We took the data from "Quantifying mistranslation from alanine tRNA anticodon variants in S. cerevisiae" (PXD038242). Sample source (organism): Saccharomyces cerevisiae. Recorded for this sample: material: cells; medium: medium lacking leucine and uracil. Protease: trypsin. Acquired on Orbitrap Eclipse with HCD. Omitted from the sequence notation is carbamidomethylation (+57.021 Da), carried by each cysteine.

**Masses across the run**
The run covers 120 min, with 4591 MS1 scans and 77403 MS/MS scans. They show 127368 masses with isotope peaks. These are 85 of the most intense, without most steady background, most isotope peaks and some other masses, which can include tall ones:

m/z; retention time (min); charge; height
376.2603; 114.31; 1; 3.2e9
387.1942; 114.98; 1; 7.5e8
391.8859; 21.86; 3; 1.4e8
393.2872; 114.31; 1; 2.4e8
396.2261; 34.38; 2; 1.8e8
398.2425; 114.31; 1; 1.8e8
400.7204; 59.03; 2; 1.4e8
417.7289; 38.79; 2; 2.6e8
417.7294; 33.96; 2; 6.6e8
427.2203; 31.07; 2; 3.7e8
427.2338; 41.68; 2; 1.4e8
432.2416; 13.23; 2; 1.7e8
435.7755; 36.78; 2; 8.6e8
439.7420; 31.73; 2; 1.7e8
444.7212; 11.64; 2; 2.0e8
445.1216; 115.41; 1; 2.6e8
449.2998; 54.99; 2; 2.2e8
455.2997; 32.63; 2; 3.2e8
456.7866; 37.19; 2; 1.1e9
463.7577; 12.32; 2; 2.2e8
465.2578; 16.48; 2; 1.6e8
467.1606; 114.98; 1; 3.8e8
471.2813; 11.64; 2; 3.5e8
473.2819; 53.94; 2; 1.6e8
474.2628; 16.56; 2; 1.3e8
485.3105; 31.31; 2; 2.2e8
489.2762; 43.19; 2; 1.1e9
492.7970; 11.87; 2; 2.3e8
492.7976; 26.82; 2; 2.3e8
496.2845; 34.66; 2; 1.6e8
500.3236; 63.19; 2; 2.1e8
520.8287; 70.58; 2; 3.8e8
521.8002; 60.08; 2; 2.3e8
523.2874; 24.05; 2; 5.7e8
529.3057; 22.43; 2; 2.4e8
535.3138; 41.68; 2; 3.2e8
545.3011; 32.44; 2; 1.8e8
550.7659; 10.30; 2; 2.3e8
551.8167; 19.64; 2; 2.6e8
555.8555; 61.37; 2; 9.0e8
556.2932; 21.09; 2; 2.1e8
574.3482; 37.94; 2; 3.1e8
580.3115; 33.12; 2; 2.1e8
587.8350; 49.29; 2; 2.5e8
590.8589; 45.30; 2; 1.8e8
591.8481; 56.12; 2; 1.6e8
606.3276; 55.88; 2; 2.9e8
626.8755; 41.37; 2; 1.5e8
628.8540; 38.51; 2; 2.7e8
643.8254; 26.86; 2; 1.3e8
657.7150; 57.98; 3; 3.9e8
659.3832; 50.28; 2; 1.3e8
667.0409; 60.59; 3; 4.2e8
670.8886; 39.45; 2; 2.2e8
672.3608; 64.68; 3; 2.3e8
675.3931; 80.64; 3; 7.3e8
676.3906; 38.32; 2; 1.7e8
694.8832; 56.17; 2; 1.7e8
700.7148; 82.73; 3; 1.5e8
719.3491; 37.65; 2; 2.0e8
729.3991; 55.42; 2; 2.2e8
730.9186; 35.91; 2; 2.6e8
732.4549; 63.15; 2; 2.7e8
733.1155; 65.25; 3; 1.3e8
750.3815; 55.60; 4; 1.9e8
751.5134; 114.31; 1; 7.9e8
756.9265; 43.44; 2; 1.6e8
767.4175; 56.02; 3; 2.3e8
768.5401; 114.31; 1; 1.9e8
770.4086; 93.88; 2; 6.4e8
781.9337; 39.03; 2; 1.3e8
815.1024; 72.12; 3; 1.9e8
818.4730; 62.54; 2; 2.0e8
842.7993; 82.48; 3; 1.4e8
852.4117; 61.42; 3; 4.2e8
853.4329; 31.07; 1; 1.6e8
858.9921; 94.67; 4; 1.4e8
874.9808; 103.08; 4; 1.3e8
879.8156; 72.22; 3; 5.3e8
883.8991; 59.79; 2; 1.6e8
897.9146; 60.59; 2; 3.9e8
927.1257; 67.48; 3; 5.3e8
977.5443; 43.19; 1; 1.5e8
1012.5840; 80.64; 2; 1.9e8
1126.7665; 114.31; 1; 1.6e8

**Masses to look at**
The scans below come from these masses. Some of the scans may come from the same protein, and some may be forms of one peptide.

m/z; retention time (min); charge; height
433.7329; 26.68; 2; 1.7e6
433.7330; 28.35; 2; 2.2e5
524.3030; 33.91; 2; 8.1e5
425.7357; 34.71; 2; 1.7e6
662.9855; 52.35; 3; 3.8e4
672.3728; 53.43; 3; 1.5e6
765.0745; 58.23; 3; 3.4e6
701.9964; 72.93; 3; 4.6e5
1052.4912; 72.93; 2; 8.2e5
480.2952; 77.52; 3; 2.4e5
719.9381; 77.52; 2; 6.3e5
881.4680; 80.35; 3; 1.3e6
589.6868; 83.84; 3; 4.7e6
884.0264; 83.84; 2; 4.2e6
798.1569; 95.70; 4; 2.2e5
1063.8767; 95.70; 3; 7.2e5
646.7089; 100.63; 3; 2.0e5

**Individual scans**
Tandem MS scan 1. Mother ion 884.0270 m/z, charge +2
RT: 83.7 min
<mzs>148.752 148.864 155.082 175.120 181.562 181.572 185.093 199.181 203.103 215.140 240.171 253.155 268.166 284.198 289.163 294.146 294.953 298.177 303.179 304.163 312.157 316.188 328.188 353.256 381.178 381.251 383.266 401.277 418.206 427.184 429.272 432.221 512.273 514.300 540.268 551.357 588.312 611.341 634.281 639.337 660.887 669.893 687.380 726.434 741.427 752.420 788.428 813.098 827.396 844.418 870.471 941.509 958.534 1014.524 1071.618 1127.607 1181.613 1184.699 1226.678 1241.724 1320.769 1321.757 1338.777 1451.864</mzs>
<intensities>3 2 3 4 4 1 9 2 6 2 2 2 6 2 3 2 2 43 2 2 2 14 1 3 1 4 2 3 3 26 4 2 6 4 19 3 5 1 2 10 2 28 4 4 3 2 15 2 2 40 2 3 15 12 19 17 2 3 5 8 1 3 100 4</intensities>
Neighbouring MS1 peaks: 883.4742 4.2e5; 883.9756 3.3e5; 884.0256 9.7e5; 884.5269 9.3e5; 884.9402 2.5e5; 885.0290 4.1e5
Peptide call: TTLLPGILK[Acetyl]TVK[Acetyl]ENR
Reliability: fairly high, 90%
Could also be: -
Labelled peaks: {"PG internal": 155.082, "y1": 175.120, "b2-H2O": 185.093, "b2": 203.103, "TL internal": 215.140, "LPG internal": 268.166, "LK[Acetyl] internal": 284.198, "y2": 289.163, "b3-H2O": 298.177, "b3": 316.188, "LLPG internal": 381.251, "a4": 401.277, "y3": 418.206, "b4": 429.272, "PGILK[Acetyl] internal": 551.357, "y4": 588.312, "y11-H2O^2": 660.887, "y11^2": 669.893, "y5": 687.380, "y12^2": 726.434, "y6": 788.428, "y7-NH3": 941.509, "y7": 958.534, "y8": 1071.618, "y9": 1184.699, "y10": 1241.724, "y11-H2O": 1320.769, "y11-NH3": 1321.757, "y11": 1338.777, "y12": 1451.864}

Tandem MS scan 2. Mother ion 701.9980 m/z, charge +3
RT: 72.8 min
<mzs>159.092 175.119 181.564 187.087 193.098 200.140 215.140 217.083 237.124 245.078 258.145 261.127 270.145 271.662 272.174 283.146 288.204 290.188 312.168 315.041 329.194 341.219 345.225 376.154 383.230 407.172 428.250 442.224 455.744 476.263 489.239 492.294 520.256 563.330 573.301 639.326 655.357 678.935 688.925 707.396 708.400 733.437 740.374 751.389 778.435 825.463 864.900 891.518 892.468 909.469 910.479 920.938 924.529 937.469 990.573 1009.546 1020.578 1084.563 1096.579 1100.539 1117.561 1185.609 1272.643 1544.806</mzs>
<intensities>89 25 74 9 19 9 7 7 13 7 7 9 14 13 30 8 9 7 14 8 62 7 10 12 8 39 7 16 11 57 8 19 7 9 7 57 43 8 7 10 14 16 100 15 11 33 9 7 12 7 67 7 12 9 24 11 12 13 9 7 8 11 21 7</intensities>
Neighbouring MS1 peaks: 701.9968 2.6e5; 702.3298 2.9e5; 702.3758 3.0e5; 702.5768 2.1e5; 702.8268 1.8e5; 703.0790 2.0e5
Peptide call: GYWIEEDDSVK[Acetyl]TYFPGR
Reliability: high, 99%
Could also be: -
Labelled peaks: {"imm. W": 159.092, "y1": 175.119, "a2": 193.098, "ED-CO internal": 217.083, "ED internal": 245.078, "y3-NH3": 312.168, "y3": 329.194, "b3": 407.172, "y7^2": 455.744, "y4": 476.263, "b4": 520.256, "y5": 639.326, "y6": 740.374, "y7-H2O": 892.468, "y7": 910.479, "y8": 1009.546, "y9": 1096.579}

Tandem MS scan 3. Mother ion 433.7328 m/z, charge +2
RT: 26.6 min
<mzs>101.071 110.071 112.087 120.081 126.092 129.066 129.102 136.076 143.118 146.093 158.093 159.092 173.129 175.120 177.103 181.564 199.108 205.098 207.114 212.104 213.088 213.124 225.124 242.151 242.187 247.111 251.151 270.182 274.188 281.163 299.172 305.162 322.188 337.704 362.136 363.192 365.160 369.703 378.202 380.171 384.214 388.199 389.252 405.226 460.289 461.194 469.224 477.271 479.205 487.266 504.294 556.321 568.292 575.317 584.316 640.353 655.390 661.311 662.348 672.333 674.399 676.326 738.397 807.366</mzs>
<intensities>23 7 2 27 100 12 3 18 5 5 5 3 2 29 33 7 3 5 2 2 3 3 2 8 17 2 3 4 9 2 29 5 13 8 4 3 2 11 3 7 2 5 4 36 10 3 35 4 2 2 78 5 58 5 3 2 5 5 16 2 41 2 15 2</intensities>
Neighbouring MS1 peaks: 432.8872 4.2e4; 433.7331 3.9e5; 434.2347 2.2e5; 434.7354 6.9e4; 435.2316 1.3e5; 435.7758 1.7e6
Peptide call: GAK[Acetyl]VM[Oxidation]FR
Reliability: high, 99%
Could also be: -
Labelled peaks: {"a2": 101.071, "imm. R-NH3": 112.087, "imm. F": 120.081, "imm. K(ac)-NH3": 126.092, "b2": 129.066, "imm. K(ac)": 143.118, "y1-NH3": 158.093, "y1": 175.120, "b3-H2O": 281.163, "b3": 299.172, "y2-NH3": 305.162, "y2": 322.188, "y5-CH4SO^2": 337.704, "y5^2": 369.703, "y6^2": 405.226, "y3": 469.224, "y4-CH4SO": 504.294, "y4": 568.292, "y5-CH4SO": 674.399, "y5": 738.397}

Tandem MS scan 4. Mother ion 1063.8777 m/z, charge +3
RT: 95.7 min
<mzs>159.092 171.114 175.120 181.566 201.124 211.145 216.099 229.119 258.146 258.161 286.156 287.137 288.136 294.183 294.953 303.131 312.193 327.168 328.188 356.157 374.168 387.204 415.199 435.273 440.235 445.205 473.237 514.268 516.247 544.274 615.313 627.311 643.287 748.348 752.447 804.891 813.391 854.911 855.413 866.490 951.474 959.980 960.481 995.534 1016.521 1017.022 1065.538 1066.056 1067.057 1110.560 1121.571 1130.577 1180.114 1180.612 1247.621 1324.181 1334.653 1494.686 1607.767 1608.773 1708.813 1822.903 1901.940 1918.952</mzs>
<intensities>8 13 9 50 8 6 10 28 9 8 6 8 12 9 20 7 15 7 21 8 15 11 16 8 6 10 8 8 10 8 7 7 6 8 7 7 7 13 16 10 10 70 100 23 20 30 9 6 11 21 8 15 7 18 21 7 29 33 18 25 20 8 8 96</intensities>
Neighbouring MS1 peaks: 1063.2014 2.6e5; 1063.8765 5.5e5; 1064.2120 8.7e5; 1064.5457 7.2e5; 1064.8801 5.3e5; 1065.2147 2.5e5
Peptide call: VASSQATWVEVLPLTLCSHDENFK[Acetyl]FLR
Reliability: high, 99%
Could also be: -
Labelled peaks: {"imm. W": 159.092, "b2": 171.114, "y1": 175.120, "VE-CO internal": 201.124, "LP internal": 211.145, "SQ internal": 216.099, "VE internal": 229.119, "b3": 258.146, "WV-CO internal": 258.161, "WV internal": 286.156, "SQA internal": 287.137, "TW internal": 288.136, "PLT-H2O internal": 294.183, "SSQ internal": 303.131, "PLT internal": 312.193, "b4-H2O": 327.168, "VEV internal": 328.188, "ASSQ internal": 374.168, "TWV internal": 387.204, "WVE internal": 415.199, "y3": 435.273, "b5": 473.237, "WVEV internal": 514.268, "TWVE internal": 516.247, "b6": 544.274, "y9-H2O^2": 615.313, "b7-H2O": 627.311, "y5": 752.447, "b8-H2O": 813.391, "y13^2": 854.911, "y13^2 isotope": 855.413, "y6": 866.490, "y15-NH3^2": 951.474, "y15^2": 959.980, "y15^2 isotope": 960.481, "y7": 995.534, "y16^2": 1016.521, "y16^2 isotope": 1017.022, "y17^2": 1066.056, "y8": 1110.560, "y18-H2O^2": 1121.571, "y18^2": 1130.577, "y19^2": 1180.114, "y19^2 isotope": 1180.612, "y9": 1247.621, "y10": 1334.653, "y11": 1494.686, "y12": 1607.767, "y12 isotope": 1608.773, "y13": 1708.813, "y15-NH3": 1901.940, "y15": 1918.952}

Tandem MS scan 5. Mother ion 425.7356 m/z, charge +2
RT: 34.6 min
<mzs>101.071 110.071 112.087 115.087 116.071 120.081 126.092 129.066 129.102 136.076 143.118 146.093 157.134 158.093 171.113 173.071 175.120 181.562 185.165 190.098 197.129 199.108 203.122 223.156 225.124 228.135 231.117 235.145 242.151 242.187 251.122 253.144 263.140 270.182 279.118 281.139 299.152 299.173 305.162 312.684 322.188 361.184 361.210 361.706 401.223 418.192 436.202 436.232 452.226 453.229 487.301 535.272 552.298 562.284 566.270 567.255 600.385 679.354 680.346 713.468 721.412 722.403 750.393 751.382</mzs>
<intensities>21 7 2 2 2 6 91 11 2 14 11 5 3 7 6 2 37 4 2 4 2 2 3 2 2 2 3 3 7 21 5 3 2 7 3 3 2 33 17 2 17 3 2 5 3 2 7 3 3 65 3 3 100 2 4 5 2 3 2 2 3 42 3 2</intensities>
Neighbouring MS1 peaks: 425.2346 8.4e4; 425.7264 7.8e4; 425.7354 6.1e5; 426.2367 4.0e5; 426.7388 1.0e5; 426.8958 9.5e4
Compared with scan 3, this peptide measures about 15.99 Da lighter. Recurring here: scan 3's b2, b3, y1 and y2. Shifted by that mass, divided by the ion's charge: that scan's y3 to 453.229, y4 to 552.298, y5 to 722.403, y5^2 to 361.706.
Peptide call: GAK[Acetyl]VMFR
Reliability: high, 99%
Could also be: -
Labelled peaks: {"a2": 101.071, "imm. R-NH3": 112.087, "imm. F": 120.081, "imm. K(ac)-NH3": 126.092, "b2": 129.066, "imm. K(ac)": 143.118, "y1-NH3": 158.093, "y1": 175.120, "VM-CO internal": 203.122, "VM internal": 231.117, "AK[Acetyl] internal": 242.151, "K[Acetyl]V-CO internal": 242.187, "MF-CO internal": 251.122, "K[Acetyl]V internal": 270.182, "MF internal": 279.118, "b3": 299.173, "y2-NH3": 305.162, "y2": 322.188, "y5^2": 361.706, "K[Acetyl]VM internal": 401.223, "y3-NH3": 436.202, "y3": 453.229, "y4-NH3": 535.272, "y4": 552.298, "y5": 722.403}

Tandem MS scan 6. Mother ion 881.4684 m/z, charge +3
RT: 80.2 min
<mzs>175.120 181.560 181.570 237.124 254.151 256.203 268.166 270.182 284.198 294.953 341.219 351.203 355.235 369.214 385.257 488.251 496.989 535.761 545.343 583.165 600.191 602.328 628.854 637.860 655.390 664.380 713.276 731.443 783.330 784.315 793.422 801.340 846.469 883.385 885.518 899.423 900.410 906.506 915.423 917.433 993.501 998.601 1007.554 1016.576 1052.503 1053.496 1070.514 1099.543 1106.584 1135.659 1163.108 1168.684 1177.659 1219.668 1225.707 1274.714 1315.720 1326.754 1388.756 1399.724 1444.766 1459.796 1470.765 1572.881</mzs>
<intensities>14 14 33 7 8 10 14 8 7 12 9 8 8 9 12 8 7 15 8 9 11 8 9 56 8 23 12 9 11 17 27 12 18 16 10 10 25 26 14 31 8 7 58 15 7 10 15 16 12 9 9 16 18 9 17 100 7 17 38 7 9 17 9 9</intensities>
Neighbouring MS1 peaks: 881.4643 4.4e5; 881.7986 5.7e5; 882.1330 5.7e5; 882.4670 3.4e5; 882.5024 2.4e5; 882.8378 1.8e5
Peptide call: QSDNGDLAVK[Acetyl]LANPK[Acetyl]TLEYQVVR
Reliability: fairly high, 90%
Could also be: -
Labelled peaks: {"y1": 175.120, "K[Acetyl]L-CO internal": 256.203, "PK[Acetyl] internal": 268.166, "VK[Acetyl] internal": 270.182, "K[Acetyl]L internal": 284.198, "AVK[Acetyl] internal": 341.219, "PK[Acetyl]T-H2O internal": 351.203, "K[Acetyl]LA internal": 355.235, "PK[Acetyl]T internal": 369.214, "b10^2": 535.761, "b6-NH3": 600.191, "y10-H2O^2": 628.854, "y10^2": 637.860, "y5": 664.380, "b7-NH3": 713.276, "b8-H2O": 783.330, "b8-NH3": 784.315, "y6": 793.422, "b8": 801.340, "b9-NH3": 883.385, "b9": 900.410, "y7": 906.506, "y8": 1007.554, "b10-H2O": 1052.503, "b10-NH3": 1053.496, "b10": 1070.514, "y9": 1177.659, "y10": 1274.714, "y11": 1388.756, "y12": 1459.796, "y13": 1572.881}

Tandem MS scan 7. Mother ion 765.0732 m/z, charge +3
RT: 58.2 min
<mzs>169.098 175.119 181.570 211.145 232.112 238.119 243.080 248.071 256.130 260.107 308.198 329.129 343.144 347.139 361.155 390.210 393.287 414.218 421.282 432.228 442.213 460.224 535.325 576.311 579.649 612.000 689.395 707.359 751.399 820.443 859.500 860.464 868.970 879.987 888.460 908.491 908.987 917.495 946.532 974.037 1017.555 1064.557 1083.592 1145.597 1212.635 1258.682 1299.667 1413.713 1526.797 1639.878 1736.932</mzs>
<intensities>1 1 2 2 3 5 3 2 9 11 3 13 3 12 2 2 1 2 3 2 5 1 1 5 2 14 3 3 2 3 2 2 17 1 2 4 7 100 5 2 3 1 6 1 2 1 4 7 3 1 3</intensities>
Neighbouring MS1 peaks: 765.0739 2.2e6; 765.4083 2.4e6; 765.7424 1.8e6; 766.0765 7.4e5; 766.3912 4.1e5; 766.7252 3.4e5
Peptide call: VCSLPPLINSEHSK[Acetyl]ISVNTR
Reliability: high, 99%
Could also be: -
Labelled peaks: {"y1": 175.119, "LP internal": 211.145, "a2": 232.112, "CS internal": 248.071, "b2": 260.107, "LPP internal": 308.198, "b3-H2O": 329.129, "CSL-H2O internal": 343.144, "b3": 347.139, "CSL internal": 361.155, "y3": 390.210, "LPPL internal": 421.282, "a4": 432.228, "b4-H2O": 442.213, "b4": 460.224, "PPLIN internal": 535.325, "y5": 576.311, "y6": 689.395, "y12^2": 707.359, "y14^2": 820.443, "y7": 859.500, "y15-NH3^2": 860.464, "y15^2": 868.970, "y16-H2O^2": 908.491, "y16-NH3^2": 908.987, "y16^2": 917.495, "y8": 946.532, "y17^2": 974.037, "y18^2": 1017.555, "y9": 1083.592, "y10": 1212.635, "y11": 1299.667, "y12": 1413.713, "y13": 1526.797, "y14": 1639.878, "y15": 1736.932}

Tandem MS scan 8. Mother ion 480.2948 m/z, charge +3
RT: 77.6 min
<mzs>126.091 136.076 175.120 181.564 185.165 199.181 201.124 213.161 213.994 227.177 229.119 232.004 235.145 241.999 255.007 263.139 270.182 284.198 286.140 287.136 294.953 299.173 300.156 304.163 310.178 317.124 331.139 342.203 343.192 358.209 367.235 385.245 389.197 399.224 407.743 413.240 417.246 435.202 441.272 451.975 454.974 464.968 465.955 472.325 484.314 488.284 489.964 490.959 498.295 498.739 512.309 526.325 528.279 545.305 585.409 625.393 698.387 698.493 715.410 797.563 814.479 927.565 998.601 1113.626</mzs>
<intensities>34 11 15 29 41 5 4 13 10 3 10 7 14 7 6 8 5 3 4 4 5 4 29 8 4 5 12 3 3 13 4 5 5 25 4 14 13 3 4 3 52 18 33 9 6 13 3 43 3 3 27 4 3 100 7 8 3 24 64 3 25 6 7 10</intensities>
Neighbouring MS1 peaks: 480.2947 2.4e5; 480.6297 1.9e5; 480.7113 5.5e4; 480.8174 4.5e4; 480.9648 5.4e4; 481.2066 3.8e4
Peptide call: VIIDALVK[Acetyl]GAIER
Reliability: high, 99%
Could also be: -
Labelled peaks: {"imm. K(ac)-NH3": 126.091, "y1": 175.120, "a2": 185.165, "II-CO internal": 199.181, "ID-CO internal": 201.124, "b2": 213.161, "II internal": 227.177, "ID internal": 229.119, "VK[Acetyl] internal": 270.182, "ALV internal": 284.198, "y2-NH3": 287.136, "K[Acetyl]GA internal": 299.173, "IDA internal": 300.156, "y2": 304.163, "IID internal": 342.203, "y6^2": 358.209, "DALV internal": 399.224, "y7^2": 407.743, "IIDA internal": 413.240, "y3": 417.246, "b4": 441.272, "a5": 484.314, "y4": 488.284, "b5": 512.309, "y5-NH3": 528.279, "y5": 545.305, "b6": 625.393, "y6-NH3": 698.387, "y6": 715.410, "y7": 814.479, "y8": 927.565, "y9": 998.601, "y10": 1113.626}

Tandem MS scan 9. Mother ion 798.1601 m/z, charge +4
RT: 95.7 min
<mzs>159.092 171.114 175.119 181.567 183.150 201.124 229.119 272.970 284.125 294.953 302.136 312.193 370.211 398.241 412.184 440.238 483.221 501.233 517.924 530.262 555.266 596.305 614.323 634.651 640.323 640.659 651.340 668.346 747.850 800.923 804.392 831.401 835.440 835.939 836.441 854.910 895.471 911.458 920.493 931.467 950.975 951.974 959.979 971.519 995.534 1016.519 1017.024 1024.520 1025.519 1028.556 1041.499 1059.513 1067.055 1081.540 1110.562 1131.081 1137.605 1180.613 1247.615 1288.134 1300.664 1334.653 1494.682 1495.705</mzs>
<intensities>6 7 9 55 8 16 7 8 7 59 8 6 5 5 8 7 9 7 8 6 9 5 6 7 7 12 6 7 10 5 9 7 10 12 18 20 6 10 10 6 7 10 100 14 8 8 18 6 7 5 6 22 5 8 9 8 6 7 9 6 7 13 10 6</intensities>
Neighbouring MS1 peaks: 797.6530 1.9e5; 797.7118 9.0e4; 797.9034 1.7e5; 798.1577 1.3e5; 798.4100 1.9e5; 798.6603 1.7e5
The same neutral mass as scan 4, in a different charge state and at about the same time. The peaks in common include that scan's y7, y8, y9, y10, y11, y13^2, y15^2 and y16^2.
Peptide call: VASSQATWVEVLPLTLCSHDENFK[Acetyl]FLR
Reliability: high, 99%
Could also be: -
Labelled peaks: {"imm. W": 159.092, "b2": 171.114, "y1": 175.119, "PLT internal": 312.193, "y15^3": 640.323, "y15^3 isotope": 640.659, "y11^2": 747.850, "y12^2": 804.392, "b8": 831.401, "y13^2": 854.910, "y14^2": 911.458, "y15-H2O^2": 950.975, "y15^2": 959.979, "y7": 995.534, "y16^2": 1016.519, "y16^2 isotope": 1017.024, "b10-H2O": 1041.499, "b10": 1059.513, "y8": 1110.562, "y9": 1247.615, "y10": 1334.653, "y11": 1494.682}

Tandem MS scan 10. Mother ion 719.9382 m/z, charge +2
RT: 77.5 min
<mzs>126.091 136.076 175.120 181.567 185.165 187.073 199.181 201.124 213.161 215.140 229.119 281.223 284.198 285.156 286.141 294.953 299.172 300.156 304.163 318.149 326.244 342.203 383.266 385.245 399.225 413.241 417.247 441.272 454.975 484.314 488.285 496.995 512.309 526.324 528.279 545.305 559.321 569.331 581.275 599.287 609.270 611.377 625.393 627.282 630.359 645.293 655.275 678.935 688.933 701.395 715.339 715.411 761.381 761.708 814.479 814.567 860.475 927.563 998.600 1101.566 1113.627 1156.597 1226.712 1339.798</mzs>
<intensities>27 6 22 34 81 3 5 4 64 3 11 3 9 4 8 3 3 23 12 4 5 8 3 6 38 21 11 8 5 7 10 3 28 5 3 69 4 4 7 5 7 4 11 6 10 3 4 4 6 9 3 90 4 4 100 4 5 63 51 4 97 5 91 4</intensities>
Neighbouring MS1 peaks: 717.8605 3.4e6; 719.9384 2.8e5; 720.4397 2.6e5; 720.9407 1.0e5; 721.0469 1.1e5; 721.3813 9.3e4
Same neutral mass as scan 8, in a different charge state and at about the same time. Recurring here: scan 8's y3, y4, y5, y6, y7, y8, y9 and y10.
Peptide call: VIIDALVK[Acetyl]GAIER
Reliability: high, 99%
Could also be: -
Labelled peaks: {"imm. K(ac)-NH3": 126.091, "y1": 175.120, "a2": 185.165, "DA internal": 187.073, "ID-CO internal": 201.124, "b2": 213.161, "ID internal": 229.119, "ALV internal": 284.198, "K[Acetyl]GA internal": 299.172, "IDA internal": 300.156, "y2": 304.163, "b3": 326.244, "IID internal": 342.203, "LVK[Acetyl] internal": 383.266, "DALV internal": 399.225, "IIDA internal": 413.241, "y3": 417.247, "b4": 441.272, "a5": 484.314, "y4": 488.285, "b5": 512.309, "y5-NH3": 528.279, "y5": 545.305, "b6": 625.393, "y6": 715.411, "y7": 814.479, "y8": 927.563, "y9": 998.600, "y10": 1113.627, "y11": 1226.712, "y12": 1339.798}

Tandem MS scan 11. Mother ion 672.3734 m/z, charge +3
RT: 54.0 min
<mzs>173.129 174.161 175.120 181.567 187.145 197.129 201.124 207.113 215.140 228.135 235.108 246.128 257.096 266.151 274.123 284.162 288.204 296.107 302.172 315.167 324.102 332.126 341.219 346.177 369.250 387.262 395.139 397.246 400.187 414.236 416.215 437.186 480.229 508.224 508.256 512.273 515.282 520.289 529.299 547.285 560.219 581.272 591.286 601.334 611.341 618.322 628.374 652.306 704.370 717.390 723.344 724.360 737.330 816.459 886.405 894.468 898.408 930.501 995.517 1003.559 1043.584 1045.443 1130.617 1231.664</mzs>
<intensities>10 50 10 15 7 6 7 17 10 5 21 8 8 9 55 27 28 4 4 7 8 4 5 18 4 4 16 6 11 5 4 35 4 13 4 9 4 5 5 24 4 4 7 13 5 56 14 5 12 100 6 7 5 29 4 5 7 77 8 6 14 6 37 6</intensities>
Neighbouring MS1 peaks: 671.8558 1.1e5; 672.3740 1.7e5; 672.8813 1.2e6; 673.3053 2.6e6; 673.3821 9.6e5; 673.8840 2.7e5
Peptide call: unidentified

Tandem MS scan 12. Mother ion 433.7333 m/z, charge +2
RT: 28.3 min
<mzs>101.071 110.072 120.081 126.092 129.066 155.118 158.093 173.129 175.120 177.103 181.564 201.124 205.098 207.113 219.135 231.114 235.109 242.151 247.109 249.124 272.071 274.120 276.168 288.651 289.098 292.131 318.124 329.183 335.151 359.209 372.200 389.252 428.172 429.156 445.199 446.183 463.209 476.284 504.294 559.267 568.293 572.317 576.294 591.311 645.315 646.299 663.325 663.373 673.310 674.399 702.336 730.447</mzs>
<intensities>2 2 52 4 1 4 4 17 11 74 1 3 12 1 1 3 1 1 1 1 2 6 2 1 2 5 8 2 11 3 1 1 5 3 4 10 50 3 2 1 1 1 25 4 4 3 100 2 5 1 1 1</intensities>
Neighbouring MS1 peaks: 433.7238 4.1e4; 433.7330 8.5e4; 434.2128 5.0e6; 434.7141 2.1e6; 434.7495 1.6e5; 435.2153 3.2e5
Same precursor as scan 3, but 2 min later. Shared peaks include that scan's b2, y1 and y4.
Peptide call: GAK[Acetyl]VM[Oxidation]FR
Reliability: fairly high, 95%
Could also be: -
Labelled peaks: {"a2": 101.071, "imm. F": 120.081, "imm. K(ac)-NH3": 126.092, "b2": 129.066, "y1-NH3": 158.093, "y1": 175.120, "y4-CH4SO": 504.294, "y4": 568.293, "y5-CH4SO": 674.399}
Likely interfering peptide: GFSIQCR, 2+, precursor 434.21. Ions: b2 205.098, b3 292.131, y2 335.151, y3 463.209, y4 576.294, y5 663.325

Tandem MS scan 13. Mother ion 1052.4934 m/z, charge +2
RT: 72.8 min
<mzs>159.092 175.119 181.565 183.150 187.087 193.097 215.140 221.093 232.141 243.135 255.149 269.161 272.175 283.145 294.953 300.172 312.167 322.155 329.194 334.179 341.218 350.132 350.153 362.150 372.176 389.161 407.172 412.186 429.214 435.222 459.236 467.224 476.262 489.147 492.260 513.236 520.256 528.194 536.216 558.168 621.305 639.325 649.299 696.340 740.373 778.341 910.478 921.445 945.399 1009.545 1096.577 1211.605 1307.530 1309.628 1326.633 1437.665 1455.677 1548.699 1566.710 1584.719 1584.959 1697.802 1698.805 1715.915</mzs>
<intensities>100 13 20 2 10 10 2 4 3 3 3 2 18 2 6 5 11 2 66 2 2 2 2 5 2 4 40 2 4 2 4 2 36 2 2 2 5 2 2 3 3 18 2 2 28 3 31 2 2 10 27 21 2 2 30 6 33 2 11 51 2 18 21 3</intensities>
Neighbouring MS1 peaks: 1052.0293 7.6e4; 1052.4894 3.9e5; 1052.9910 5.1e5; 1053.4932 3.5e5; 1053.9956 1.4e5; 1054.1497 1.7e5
Same neutral mass as scan 2, at another charge and at about the same time. The peaks in common include scan 2's y1, y3, y4, y5, y6, y7, y8 and y9.
Peptide call: GYWIEEDDSVK[Acetyl]TYFPGR
Reliability: high, 99%
Could also be: -
Labelled peaks: {"imm. W": 159.092, "y1": 175.119, "a2": 193.097, "IE-CO internal": 215.140, "b2": 221.093, "y2": 232.141, "IE internal": 243.135, "WI-CO internal": 272.175, "WI internal": 300.172, "y3-NH3": 312.167, "YW-CO internal": 322.155, "y3": 329.194, "YW internal": 350.153, "IEE internal": 372.176, "b3-H2O": 389.161, "b3": 407.172, "TYF internal": 412.186, "WIE internal": 429.214, "K[Acetyl]TY internal": 435.222, "y4-NH3": 459.236, "y4": 476.262, "EEDD internal": 489.147, "a4": 492.260, "b4": 520.256, "a5": 621.305, "y5": 639.325, "b5": 649.299, "y6": 740.373, "b6": 778.341, "y7": 910.478, "y8": 1009.545, "y9": 1096.577, "y10": 1211.605, "y11": 1326.633, "y12-H2O": 1437.665, "y12": 1455.677, "y13-H2O": 1566.710, "y13": 1584.719, "y14": 1697.802, "y14 isotope": 1698.805}

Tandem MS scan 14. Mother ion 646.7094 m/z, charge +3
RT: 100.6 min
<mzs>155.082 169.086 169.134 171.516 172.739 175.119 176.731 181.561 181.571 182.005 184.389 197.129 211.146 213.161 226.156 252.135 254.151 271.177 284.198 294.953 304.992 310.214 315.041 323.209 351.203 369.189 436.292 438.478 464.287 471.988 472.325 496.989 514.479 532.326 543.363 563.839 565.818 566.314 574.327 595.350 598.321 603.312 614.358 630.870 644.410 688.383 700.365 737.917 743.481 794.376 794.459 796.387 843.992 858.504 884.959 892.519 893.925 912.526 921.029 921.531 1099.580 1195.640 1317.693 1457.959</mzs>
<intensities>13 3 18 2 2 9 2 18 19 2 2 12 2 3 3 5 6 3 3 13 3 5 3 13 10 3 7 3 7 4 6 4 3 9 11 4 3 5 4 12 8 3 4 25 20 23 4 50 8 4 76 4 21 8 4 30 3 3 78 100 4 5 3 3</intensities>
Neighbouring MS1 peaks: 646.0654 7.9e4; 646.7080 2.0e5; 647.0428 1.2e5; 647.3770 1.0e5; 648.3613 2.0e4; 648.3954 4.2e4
Peptide call: no confident match

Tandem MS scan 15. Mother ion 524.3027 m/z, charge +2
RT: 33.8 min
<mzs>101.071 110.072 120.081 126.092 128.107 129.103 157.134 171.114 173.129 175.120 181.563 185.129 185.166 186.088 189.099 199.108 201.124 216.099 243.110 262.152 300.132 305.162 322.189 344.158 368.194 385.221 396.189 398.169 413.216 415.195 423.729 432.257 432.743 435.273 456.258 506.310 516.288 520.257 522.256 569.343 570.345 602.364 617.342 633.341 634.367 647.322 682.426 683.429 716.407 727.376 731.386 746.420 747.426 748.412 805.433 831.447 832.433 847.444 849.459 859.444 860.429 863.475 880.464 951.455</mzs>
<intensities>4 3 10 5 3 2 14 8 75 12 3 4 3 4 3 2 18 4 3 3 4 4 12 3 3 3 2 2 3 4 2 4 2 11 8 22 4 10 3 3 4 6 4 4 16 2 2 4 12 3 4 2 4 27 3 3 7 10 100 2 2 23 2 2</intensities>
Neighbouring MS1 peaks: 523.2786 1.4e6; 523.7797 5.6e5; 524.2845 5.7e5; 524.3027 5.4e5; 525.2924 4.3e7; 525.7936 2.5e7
Peptide call: AIFNK[Acetyl]K[Acetyl]SR
Reliability: fairly high, 90%
Could also be: -
Labelled peaks: {"imm. F": 120.081, "imm. K(ac)-NH3": 126.092, "a2": 157.134, "y1": 175.120, "b2": 185.129, "y2": 262.152, "b6-NH3^2": 385.221, "y6-NH3^2": 423.729, "y3": 432.257, "y4": 602.364, "y5": 716.407, "y6": 863.475}

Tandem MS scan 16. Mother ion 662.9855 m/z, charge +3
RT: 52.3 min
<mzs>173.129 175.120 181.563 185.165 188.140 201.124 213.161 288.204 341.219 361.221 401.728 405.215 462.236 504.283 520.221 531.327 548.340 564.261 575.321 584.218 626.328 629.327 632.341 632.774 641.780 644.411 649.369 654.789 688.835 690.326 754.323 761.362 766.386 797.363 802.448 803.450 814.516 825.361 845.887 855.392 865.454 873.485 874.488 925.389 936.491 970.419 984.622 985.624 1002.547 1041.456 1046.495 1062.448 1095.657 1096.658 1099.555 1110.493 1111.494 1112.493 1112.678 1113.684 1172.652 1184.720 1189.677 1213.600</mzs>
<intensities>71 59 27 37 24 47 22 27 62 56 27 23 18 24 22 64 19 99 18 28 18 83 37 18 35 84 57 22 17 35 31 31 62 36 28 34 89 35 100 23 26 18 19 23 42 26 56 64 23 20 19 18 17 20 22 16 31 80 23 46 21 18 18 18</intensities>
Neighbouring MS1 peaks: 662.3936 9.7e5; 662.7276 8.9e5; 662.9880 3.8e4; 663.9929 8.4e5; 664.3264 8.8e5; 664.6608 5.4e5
Peptide call: unknown

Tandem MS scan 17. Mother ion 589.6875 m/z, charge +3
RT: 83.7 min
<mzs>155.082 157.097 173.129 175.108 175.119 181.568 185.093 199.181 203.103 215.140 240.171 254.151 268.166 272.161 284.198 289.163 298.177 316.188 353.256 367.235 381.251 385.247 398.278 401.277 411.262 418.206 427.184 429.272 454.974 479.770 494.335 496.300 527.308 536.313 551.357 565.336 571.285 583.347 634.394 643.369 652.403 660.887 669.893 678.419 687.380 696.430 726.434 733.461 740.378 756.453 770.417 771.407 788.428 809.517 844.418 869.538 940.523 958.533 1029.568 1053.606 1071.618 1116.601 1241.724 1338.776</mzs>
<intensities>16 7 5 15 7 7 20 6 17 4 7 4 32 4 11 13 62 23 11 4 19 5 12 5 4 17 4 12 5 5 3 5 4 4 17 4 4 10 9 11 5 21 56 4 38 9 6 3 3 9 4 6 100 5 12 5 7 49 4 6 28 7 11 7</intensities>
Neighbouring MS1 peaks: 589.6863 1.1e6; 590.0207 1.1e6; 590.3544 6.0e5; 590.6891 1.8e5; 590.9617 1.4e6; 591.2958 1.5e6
The same neutral mass as scan 1, at another charge and at about the same time. The peaks in common include that scan's y5, y6, y7, y8, y10, y11, y11^2 and y12^2.
Peptide call: TTLLPGILK[Acetyl]TVK[Acetyl]ENR
Reliability: fairly high, 90%
Could also be: -
Labelled peaks: {"PG internal": 155.082, "a2": 175.108, "y1": 175.119, "b2-H2O": 185.093, "b2": 203.103, "TL internal": 215.140, "K[Acetyl]T-H2O internal": 254.151, "LPG internal": 268.166, "K[Acetyl]T internal": 272.161, "LK[Acetyl] internal": 284.198, "y2": 289.163, "b3-H2O": 298.177, "b3": 316.188, "LK[Acetyl]T-H2O internal": 367.235, "LLPG internal": 381.251, "LK[Acetyl]T internal": 385.247, "a4": 401.277, "b4-H2O": 411.262, "y3": 418.206, "b4": 429.272, "y7^2": 479.770, "y8-H2O^2": 527.308, "y8^2": 536.313, "PGILK[Acetyl] internal": 551.357, "b6-H2O": 565.336, "y4-NH3": 571.285, "b6": 583.347, "PGILK[Acetyl]T internal": 652.403, "y11-H2O^2": 660.887, "y11^2": 669.893, "b7-H2O": 678.419, "y5": 687.380, "b7": 696.430, "y12^2": 726.434, "y6-H2O": 770.417, "y6-NH3": 771.407, "y6": 788.428, "b8": 809.517, "y7-H2O": 940.523, "y7": 958.533, "y8-H2O": 1053.606, "y8": 1071.618, "y10": 1241.724, "y11": 1338.776}

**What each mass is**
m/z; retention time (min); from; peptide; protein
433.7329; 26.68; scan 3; GAK[Acetyl]VM[Oxidation]FR; FRS1
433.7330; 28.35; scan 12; GAK[Acetyl]VM[Oxidation]FR; FRS1
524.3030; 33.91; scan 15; AIFNK[Acetyl]K[Acetyl]SR; GLC8
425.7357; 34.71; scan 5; GAK[Acetyl]VMFR; FRS1
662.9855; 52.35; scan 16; not assigned; -
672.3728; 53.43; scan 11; not assigned; -
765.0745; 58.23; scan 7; VCSLPPLINSEHSK[Acetyl]ISVNTR; FRS1
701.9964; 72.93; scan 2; GYWIEEDDSVK[Acetyl]TYFPGR; FRS1
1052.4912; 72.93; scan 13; GYWIEEDDSVK[Acetyl]TYFPGR; FRS1
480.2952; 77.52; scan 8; VIIDALVK[Acetyl]GAIER; RIB4
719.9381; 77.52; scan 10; VIIDALVK[Acetyl]GAIER; RIB4
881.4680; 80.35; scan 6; QSDNGDLAVK[Acetyl]LANPK[Acetyl]TLEYQVVR; FRS1
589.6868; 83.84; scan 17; TTLLPGILK[Acetyl]TVK[Acetyl]ENR; FRS1
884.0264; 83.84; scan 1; TTLLPGILK[Acetyl]TVK[Acetyl]ENR; FRS1
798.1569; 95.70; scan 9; VASSQATWVEVLPLTLCSHDENFK[Acetyl]FLR; FRS1
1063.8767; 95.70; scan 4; VASSQATWVEVLPLTLCSHDENFK[Acetyl]FLR; FRS1
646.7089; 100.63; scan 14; not assigned; -

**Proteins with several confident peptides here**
- Scans 1, 2, 3, 4, 5, 6, 7, 9, 12, 13 and 17: 6 peptides of Phenylalanine--tRNA ligase beta subunit (FRS1, P15624). These scans cover residues 219-238, 395-459 and 531-554 of its 595 residues.